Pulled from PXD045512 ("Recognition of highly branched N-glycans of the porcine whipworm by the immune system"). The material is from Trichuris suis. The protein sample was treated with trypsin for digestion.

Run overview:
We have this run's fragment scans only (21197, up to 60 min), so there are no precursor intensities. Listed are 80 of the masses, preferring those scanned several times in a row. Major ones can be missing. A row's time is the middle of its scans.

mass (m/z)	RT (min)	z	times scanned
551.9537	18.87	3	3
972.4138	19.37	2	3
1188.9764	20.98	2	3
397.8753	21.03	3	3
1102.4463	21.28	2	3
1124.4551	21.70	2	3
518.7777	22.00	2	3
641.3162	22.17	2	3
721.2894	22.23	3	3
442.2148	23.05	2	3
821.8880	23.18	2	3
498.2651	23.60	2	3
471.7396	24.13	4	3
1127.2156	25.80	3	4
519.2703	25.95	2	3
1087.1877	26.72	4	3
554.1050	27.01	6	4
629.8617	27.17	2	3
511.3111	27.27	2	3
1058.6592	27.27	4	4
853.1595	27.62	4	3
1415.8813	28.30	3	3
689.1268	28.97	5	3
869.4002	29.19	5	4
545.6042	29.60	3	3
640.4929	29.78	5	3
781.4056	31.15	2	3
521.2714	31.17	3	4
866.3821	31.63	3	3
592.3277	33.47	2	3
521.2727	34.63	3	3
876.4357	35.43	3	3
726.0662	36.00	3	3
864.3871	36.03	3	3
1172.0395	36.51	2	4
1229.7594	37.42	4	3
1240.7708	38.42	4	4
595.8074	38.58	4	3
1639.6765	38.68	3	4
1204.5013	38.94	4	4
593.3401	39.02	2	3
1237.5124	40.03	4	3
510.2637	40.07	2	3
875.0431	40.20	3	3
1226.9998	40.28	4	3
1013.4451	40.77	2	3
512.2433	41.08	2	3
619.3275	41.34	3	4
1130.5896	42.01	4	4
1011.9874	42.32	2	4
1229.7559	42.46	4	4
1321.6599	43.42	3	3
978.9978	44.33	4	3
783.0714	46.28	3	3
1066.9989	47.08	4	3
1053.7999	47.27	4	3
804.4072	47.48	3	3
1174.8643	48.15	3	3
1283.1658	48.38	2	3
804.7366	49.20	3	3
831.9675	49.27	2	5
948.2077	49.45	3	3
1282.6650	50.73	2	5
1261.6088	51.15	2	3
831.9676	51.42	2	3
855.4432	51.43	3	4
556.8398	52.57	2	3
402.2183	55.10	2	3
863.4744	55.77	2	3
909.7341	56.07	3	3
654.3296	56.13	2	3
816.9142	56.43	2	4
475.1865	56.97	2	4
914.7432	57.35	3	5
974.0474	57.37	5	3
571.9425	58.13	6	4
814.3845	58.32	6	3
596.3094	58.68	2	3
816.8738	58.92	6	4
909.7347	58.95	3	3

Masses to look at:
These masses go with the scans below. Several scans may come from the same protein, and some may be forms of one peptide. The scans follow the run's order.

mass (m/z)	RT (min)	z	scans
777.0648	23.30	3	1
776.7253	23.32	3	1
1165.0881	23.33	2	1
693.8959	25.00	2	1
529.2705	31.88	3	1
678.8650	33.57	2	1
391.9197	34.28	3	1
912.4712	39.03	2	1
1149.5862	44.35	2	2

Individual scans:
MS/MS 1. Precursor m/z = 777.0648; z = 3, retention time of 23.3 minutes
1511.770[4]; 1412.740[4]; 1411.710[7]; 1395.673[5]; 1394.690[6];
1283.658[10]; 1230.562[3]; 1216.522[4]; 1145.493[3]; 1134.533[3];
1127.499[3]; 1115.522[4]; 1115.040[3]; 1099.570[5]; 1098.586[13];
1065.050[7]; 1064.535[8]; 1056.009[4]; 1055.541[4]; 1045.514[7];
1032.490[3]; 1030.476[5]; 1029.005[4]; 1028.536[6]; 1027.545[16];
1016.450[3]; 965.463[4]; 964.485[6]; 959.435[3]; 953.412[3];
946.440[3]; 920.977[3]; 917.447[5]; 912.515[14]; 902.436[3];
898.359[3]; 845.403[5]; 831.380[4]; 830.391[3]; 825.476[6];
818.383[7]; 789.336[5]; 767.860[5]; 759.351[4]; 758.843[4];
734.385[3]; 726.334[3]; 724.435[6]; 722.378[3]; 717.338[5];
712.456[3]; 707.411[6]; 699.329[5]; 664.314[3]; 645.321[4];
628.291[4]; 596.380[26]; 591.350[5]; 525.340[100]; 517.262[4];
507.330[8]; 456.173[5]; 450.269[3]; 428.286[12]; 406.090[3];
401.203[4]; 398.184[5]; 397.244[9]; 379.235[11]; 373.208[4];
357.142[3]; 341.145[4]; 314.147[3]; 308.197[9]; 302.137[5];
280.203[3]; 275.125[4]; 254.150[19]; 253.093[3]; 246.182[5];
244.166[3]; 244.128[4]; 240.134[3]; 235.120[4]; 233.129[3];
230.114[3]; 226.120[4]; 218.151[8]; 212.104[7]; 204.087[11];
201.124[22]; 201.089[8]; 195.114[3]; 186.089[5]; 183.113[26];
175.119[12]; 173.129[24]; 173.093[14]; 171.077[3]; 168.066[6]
What each peak is: 218.151 y2, 428.286 y4, 525.340 y5, 596.380 y6, 724.435 y7, 825.476 y8, 912.515 y9, 1027.545 y10, 1098.586 y11, 1283.658 y13, 1411.710 y14, 920.977 y18²⁺, 964.485 y19²⁺, 1029.005 y20²⁺, 1064.535 y21²⁺, 1115.040 y22²⁺, 201.124 b2, 401.203 b4, 818.383 b8, 917.447 b9, 1045.514 b10, 902.436 b18²⁺, 1056.009 b21²⁺, 707.411 y7-NH3, 1394.690 y14-NH3, 1055.541 y21-H2O²⁺, 183.113 b2-H2O, 254.150 b3-H2O, 173.129 a2, 244.166 a3, 373.208 a4, 173.093 TA internal, 186.089 QG internal, 195.114 PP internal, 212.104 TQ-H2O internal, 230.114 TQ internal, 244.128 DK internal, 302.137 TAE internal, 308.197 PPL internal, 314.147 QGQ internal, 379.235 APPL internal
Sequence: VTAESSDKVQGQADSTQAPPLAK via the M+1 peak, almost certain, 99%
Protein: Ribonuclease (M514_03505, A0A085NDL1)

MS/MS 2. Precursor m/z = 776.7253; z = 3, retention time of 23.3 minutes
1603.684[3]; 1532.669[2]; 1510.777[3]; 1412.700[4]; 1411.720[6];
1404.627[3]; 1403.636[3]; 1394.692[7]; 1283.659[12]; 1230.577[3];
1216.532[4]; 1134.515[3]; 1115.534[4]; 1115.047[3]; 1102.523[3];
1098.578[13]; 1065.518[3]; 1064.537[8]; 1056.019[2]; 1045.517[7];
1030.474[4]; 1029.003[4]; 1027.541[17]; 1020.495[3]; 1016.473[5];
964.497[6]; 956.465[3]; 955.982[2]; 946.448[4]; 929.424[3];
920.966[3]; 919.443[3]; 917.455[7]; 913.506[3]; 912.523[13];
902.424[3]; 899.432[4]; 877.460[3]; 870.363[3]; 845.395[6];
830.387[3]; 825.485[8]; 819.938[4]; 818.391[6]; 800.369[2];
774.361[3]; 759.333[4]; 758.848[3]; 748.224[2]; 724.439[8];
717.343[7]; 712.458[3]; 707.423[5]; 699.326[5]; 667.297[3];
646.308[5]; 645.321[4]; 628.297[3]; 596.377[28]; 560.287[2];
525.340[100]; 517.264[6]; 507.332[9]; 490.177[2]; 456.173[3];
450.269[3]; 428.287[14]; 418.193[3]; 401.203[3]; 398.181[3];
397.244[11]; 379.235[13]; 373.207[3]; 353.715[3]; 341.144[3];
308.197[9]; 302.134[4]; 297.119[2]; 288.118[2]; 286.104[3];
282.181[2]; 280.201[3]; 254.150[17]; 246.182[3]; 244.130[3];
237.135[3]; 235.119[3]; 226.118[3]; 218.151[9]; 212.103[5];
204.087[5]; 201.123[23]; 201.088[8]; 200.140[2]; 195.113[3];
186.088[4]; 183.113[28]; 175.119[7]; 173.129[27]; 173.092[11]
What each peak is: 218.151 y2, 428.287 y4, 525.340 y5, 596.377 y6, 724.439 y7, 825.485 y8, 912.523 y9, 1027.541 y10, 1098.578 y11, 1283.659 y13, 1411.720 y14, 1510.777 y15, 819.938 y16²⁺, 877.460 y17²⁺, 920.966 y18²⁺, 964.497 y19²⁺, 1029.003 y20²⁺, 1064.537 y21²⁺, 1115.047 y22²⁺, 201.123 b2, 401.203 b4, 818.391 b8, 917.455 b9, 1045.517 b10, 1102.523 b11, 902.424 b18²⁺, 1056.019 b21²⁺, 200.140 y2-H2O, 1394.692 y14-NH3, 955.982 y19-NH3²⁺, 1020.495 y20-NH3²⁺, 183.113 b2-H2O, 254.150 b3-H2O, 800.369 b8-H2O, 173.129 a2, 373.207 a4, 173.092 TA internal, 186.088 QG internal, 195.113 PP internal, 201.088 AE internal, 244.130 DK internal, 282.181 PLA internal, 288.118 AES internal, 302.134 TAE internal, 308.197 PPL internal, 379.235 APPL internal, 418.193 SSDK internal
Sequence: VTAESSDKVQGQADSTQAPPLAK, almost certain, 99%
Protein: Ribonuclease (M514_03505, A0A085NDL1)

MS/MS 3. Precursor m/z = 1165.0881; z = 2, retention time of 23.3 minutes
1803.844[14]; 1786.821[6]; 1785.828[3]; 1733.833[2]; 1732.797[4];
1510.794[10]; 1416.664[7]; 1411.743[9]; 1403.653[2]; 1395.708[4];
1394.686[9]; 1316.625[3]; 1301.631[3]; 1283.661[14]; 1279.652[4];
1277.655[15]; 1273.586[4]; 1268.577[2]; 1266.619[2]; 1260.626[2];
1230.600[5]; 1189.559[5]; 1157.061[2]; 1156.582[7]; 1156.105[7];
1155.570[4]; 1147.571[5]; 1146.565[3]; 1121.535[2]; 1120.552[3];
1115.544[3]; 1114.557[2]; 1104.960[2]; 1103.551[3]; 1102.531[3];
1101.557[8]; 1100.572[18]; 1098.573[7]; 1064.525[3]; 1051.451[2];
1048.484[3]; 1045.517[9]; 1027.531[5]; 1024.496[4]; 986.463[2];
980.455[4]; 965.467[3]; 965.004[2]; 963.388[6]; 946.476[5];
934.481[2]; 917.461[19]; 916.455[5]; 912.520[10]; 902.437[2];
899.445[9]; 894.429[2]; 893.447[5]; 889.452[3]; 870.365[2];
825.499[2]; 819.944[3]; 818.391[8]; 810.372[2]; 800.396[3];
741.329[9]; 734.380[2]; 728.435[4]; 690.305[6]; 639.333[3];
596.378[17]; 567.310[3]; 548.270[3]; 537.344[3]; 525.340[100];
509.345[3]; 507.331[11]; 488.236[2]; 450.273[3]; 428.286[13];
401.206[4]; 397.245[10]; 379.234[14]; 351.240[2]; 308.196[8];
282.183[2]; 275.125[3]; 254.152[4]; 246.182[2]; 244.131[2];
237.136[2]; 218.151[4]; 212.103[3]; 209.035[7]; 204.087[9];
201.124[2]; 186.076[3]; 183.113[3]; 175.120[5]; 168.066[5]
What each peak is: 218.151 y2, 428.286 y4, 525.340 y5, 596.378 y6, 825.499 y8, 912.520 y9, 1027.531 y10, 1098.573 y11, 1283.661 y13, 1411.743 y14, 1510.794 y15, 819.944 y16²⁺, 1064.525 y21²⁺, 201.124 b2, 401.206 b4, 488.236 b5, 690.305 b7, 818.391 b8, 917.461 b9, 1045.517 b10, 1102.531 b11, 1230.600 b12, 1301.631 b13, 1416.664 b14, 1732.797 b17, 1803.844 b18, 902.437 b18²⁺, 1266.619 y13-NH3, 1394.686 y14-NH3, 183.113 b2-H2O, 254.152 b3-H2O, 899.445 b9-H2O, 1785.828 b18-H2O, 1786.821 b18-NH3, 1155.570 p-H2O²⁺, 244.131 DK internal, 282.183 PLA internal, 308.196 PPL internal, 379.234 APPL internal
Sequence: VTAESSDKVQGQADSTQAPPLAK via the M+1 peak, almost certain, 99%
Protein: Ribonuclease (M514_03505, A0A085NDL1)

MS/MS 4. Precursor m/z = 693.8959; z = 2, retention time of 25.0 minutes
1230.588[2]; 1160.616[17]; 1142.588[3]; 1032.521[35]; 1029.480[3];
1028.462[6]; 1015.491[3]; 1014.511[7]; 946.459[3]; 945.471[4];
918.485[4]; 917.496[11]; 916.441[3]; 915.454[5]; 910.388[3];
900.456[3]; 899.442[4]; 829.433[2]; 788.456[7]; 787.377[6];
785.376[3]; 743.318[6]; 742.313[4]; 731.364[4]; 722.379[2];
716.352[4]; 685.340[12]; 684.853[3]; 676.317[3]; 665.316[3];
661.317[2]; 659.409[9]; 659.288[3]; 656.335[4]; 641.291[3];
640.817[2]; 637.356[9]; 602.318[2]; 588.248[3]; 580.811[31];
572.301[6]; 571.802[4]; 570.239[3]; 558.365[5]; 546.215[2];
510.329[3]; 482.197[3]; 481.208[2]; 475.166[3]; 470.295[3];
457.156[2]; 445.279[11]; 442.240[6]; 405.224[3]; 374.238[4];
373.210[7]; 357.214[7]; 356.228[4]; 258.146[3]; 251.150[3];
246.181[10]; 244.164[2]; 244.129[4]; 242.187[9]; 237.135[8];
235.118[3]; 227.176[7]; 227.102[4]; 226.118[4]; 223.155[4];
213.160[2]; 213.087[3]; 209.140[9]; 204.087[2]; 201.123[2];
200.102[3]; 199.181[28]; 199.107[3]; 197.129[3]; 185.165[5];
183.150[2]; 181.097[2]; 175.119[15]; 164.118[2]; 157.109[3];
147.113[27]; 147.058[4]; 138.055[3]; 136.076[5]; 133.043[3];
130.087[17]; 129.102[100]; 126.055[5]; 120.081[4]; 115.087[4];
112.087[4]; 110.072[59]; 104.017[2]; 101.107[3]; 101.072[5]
What each peak is: 147.113 y1, 246.181 y2, 374.238 y3, 445.279 y4, 558.365 y5, 659.409 y6, 788.456 y7, 917.496 y8, 1032.521 y9, 1160.616 y10, 580.811 y10²⁺, 637.356 y11²⁺, 227.176 b2, 470.295 b4, 829.433 b7, 129.102 y1-H2O, 130.087 y1-NH3, 356.228 y3-H2O, 357.214 y3-NH3, 1014.511 y9-H2O, 1015.491 y9-NH3, 571.802 y10-H2O²⁺, 572.301 y10-NH3²⁺, 199.181 a2, 475.166 DEET internal, 101.072 Q immonium, 101.107 K immonium
Sequence: ILKDEETLAQVK, almost certain, 99%
Protein: Ribonuclease (M514_03505, A0A085NDL1)

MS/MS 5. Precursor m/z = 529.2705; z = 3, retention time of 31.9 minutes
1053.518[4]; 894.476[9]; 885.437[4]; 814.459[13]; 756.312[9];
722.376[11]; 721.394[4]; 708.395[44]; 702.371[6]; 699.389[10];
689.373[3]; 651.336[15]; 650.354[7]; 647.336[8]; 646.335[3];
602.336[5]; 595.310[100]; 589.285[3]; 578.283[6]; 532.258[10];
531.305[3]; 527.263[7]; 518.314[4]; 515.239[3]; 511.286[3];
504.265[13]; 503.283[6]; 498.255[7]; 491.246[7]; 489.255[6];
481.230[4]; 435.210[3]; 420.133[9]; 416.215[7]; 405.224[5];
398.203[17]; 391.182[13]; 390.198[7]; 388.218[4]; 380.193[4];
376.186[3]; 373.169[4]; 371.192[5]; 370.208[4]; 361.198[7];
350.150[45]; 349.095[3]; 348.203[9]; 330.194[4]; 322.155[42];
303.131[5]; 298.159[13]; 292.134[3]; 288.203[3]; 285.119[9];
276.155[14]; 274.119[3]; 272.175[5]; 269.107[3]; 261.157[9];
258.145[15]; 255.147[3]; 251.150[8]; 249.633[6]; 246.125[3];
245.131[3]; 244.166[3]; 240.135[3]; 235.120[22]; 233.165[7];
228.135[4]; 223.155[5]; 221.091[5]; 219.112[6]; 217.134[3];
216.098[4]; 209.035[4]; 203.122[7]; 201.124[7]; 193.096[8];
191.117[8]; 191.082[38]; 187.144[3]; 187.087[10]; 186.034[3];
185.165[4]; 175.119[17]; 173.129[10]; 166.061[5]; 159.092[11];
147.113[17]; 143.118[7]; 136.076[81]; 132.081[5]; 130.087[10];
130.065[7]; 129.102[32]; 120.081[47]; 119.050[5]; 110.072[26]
What each peak is: no ion series assigned
Sequence: no confident match

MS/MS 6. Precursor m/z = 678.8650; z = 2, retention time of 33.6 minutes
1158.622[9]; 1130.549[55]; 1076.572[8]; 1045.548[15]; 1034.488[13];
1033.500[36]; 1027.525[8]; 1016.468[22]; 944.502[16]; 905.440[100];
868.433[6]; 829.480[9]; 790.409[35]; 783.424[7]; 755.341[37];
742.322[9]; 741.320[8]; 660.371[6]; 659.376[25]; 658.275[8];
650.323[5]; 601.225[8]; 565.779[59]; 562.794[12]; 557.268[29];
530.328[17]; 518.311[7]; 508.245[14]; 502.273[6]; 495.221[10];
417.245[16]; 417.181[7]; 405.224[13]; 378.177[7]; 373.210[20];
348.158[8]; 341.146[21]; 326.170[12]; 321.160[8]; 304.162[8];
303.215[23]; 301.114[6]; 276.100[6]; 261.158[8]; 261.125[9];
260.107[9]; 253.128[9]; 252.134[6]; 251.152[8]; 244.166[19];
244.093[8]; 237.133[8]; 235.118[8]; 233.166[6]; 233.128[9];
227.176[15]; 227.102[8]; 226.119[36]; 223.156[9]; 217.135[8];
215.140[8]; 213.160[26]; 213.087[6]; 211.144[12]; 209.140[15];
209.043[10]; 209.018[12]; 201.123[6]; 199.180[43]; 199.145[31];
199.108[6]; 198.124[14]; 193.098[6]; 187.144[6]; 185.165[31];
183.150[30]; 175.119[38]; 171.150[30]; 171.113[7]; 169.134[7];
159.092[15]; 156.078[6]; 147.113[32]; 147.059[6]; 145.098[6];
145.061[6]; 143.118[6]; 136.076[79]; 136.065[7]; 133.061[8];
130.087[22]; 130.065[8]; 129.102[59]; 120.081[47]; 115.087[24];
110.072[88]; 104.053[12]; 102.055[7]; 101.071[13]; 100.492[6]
What each peak is: 175.119 y1, 304.162 y2, 417.245 y3, 530.328 y4, 659.376 y5, 790.409 y6, 905.440 y7, 1033.500 y8, 1130.549 y9, 565.779 y9²⁺, 227.176 b2, 1016.468 y8-NH3, 508.245 y8-H2O²⁺, 557.268 y9-NH3²⁺, 199.180 a2, 341.146 PQD internal, 601.225 PQDME internal, 101.071 Q immonium, 102.055 E immonium, 104.053 M immonium
Sequence: LLPQDMEIIER, almost certain, 99%
Protein: Ribonuclease (M514_03505, A0A085NDL1)

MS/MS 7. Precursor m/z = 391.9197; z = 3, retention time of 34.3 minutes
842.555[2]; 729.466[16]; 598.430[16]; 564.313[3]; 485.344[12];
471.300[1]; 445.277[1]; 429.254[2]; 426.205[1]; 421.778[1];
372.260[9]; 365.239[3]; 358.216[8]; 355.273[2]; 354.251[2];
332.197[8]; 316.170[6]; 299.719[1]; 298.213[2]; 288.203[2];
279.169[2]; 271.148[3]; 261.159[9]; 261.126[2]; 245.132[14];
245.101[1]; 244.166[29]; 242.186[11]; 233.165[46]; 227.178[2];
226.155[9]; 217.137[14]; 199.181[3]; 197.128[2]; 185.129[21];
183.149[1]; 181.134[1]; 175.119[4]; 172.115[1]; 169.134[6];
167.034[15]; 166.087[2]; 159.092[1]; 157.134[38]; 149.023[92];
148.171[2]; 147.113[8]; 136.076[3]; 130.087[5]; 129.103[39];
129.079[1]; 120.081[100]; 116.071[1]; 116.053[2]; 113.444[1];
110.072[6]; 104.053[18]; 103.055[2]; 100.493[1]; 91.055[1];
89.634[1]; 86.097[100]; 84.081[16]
What each peak is: 147.113 y1, 244.166 y2, 372.260 y3, 485.344 y4, 598.430 y5, 299.719 y5²⁺, 729.466 y6, 365.239 y6²⁺, 842.555 y7, 421.778 y7²⁺, 261.159 b2, 332.197 b3, 445.277 b4, 129.103 y1-H2O, 130.087 y1-NH3, 226.155 y2-H2O, 354.251 y3-H2O, 233.165 a2, 157.134 IA-CO internal, 185.129 IA internal, 199.181 LL-CO internal, 217.137 LM-CO internal, 227.178 LL internal, 242.186 LK internal, 245.132 LM internal, 298.213 IAL internal, 316.170 ALM internal, 355.273 LLK internal, 358.216 LML internal, 429.254 IALM internal, 471.300 LMLL internal, 84.081 K-NH3 immonium, 86.097 L/I immonium, 104.053 M immonium, 120.081 F immonium
Sequence: FIALMLLKPK, almost certain, 99%
Protein: Ribonuclease (M514_03505, A0A085NDL1)

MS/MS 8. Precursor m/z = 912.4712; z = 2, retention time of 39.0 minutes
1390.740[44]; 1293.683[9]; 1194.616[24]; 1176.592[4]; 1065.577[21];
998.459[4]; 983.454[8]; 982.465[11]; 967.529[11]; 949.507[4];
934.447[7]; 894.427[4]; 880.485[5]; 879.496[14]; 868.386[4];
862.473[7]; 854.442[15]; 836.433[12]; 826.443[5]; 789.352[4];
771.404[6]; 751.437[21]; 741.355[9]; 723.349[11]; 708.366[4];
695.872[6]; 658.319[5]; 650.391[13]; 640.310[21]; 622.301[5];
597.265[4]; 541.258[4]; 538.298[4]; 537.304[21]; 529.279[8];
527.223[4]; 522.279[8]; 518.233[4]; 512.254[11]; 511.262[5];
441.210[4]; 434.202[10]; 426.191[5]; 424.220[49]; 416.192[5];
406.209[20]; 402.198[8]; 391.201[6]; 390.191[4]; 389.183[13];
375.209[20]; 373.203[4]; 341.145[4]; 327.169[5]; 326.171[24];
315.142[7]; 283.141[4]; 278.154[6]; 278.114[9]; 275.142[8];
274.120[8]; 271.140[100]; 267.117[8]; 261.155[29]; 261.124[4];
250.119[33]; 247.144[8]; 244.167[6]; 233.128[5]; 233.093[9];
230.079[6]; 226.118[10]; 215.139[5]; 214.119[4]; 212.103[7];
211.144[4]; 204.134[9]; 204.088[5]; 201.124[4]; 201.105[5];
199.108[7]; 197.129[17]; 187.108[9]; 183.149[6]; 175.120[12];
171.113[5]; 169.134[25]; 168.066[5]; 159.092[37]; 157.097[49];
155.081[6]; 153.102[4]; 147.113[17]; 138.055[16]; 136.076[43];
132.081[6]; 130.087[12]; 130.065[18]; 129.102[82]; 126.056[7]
What each peak is: 147.113 y1, 204.134 y2, 261.155 y3, 424.220 y4, 537.304 y5, 650.391 y6, 751.437 y7, 879.496 y8, 1065.577 y9, 1194.616 y10, 1293.683 y11, 1390.740 y12, 695.872 y12²⁺, 157.097 b2, 271.140 b3, 434.202 b4, 130.087 y1-NH3, 187.108 y2-NH3, 406.209 y4-H2O, 862.473 y8-NH3, 416.192 b4-H2O, 741.355 b7-H2O, 129.102 a2, 169.134 PV-CO internal, 197.129 PV internal, 214.119 VN internal, 215.139 TL internal, 233.128 YP-CO internal, 250.119 NY-CO internal, 261.124 YP internal, 278.114 NY internal, 326.171 PVE internal, 391.201 IYGG internal, 512.254 PVEW internal, 529.279 WQTL internal, 640.310 PVEWQ internal, 136.076 Y immonium, 159.092 W immonium
Sequence: GVNYPVEWQTLIYGGK, almost certain, 99%
Protein: Ribonuclease (M514_03505, A0A085NDL1)

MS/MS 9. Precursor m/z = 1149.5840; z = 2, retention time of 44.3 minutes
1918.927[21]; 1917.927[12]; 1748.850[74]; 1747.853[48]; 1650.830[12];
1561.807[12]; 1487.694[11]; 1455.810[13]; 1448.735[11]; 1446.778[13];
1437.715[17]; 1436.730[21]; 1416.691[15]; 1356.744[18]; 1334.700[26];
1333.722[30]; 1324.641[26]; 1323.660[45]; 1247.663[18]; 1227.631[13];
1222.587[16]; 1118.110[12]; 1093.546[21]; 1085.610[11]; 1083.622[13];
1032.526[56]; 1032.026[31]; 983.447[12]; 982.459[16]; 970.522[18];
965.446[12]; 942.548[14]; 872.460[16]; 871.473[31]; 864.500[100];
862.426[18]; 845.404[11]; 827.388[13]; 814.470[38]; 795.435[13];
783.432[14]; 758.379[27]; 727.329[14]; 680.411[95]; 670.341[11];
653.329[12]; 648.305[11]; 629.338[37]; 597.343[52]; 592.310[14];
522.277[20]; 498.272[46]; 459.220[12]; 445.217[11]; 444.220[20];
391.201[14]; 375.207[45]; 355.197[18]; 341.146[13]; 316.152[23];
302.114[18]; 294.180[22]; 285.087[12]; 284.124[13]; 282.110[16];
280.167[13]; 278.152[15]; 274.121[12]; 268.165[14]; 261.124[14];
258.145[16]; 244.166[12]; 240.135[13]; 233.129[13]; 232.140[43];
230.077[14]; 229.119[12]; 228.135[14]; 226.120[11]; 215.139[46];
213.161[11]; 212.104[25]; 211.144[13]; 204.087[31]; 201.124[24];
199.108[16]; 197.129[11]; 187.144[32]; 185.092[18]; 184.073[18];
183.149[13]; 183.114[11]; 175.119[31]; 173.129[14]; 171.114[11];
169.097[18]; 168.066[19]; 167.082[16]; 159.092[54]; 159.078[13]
What each peak is: 294.180 y2, 498.272 y4, 597.343 y5, 864.500 y8, 1093.546 y10, 1222.587 y11, 1323.660 y12, 1436.730 y13, 215.139 b2, 862.426 b8, 653.329 y12-H2O²⁺, 197.129 b2-H2O, 845.404 b8-NH3, 1416.691 b13-H2O, 187.144 a2, 268.165 PAV internal, 284.124 DPA internal
Sequence: TLLSADNFITENDPAVVGFFK, highly likely, 90%
Protein: protein disulfide-isomerase (M514_11781, A0A085NJW1)

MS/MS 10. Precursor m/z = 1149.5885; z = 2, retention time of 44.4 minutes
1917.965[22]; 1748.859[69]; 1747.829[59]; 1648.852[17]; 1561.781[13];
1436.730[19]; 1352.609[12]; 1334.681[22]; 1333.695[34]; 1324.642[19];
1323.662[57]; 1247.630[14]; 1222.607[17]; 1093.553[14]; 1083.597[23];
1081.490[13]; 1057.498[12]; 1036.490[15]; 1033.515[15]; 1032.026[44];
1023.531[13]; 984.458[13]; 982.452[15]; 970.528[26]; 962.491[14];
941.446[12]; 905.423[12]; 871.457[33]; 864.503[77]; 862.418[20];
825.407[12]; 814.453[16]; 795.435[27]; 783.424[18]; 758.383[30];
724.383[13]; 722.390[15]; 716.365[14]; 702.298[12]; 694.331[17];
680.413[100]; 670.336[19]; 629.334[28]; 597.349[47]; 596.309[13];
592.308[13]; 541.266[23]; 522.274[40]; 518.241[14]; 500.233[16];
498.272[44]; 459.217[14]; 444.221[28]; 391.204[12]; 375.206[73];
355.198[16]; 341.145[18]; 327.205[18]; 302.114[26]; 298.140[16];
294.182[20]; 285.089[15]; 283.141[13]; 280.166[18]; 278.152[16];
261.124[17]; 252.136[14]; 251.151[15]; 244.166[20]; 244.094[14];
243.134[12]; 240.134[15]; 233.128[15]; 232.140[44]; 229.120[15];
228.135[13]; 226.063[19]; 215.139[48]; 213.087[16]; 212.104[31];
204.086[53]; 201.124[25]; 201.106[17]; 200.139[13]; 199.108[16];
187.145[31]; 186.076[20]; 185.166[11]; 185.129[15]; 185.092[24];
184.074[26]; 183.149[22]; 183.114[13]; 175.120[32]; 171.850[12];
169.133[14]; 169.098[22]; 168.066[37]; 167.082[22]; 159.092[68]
Same precursor as scan 9 and at about the same time. Shared peaks include that scan's y2, y4, y5, y8, y10, y11, y12 and y13.
What each peak is: 294.182 y2, 498.272 y4, 597.349 y5, 864.503 y8, 1093.553 y10, 1222.607 y11, 1323.662 y12, 1436.730 y13, 215.139 b2, 862.418 b8, 962.491 y9-NH3, 1033.515 y19-H2O²⁺, 187.145 a2
Sequence: TLLSADNFITENDPAVVGFFK, highly likely, 90%
Protein: protein disulfide-isomerase (M514_11781, A0A085NJW1)

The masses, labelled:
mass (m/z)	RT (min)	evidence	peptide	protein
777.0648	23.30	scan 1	VTAESSDKVQGQADSTQAPPLAK via the M+1 peak	Ribonuclease (A0A085NDL1)
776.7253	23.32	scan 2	VTAESSDKVQGQADSTQAPPLAK	Ribonuclease (A0A085NDL1)
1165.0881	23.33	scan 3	VTAESSDKVQGQADSTQAPPLAK via the M+1 peak	Ribonuclease (A0A085NDL1)
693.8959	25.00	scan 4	ILKDEETLAQVK	Ribonuclease (A0A085NDL1)
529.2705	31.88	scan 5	unlabelled	-
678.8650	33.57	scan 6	LLPQDMEIIER	Ribonuclease (A0A085NDL1)
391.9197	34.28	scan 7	FIALMLLKPK	Ribonuclease (A0A085NDL1)
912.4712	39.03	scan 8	GVNYPVEWQTLIYGGK	Ribonuclease (A0A085NDL1)
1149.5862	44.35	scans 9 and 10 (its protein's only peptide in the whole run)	TLLSADNFITENDPAVVGFFK	protein disulfide-isomerase (A0A085NJW1) (rests on one peptide)

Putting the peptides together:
- Scans 1, 2, 3, 4, 6, 7 and 8: 5 peptides of Ribonuclease (M514_03505, A0A085NDL1). These scans cover residues 615-642, 648-657, 688-710 and 881-891 of its 1209 residues.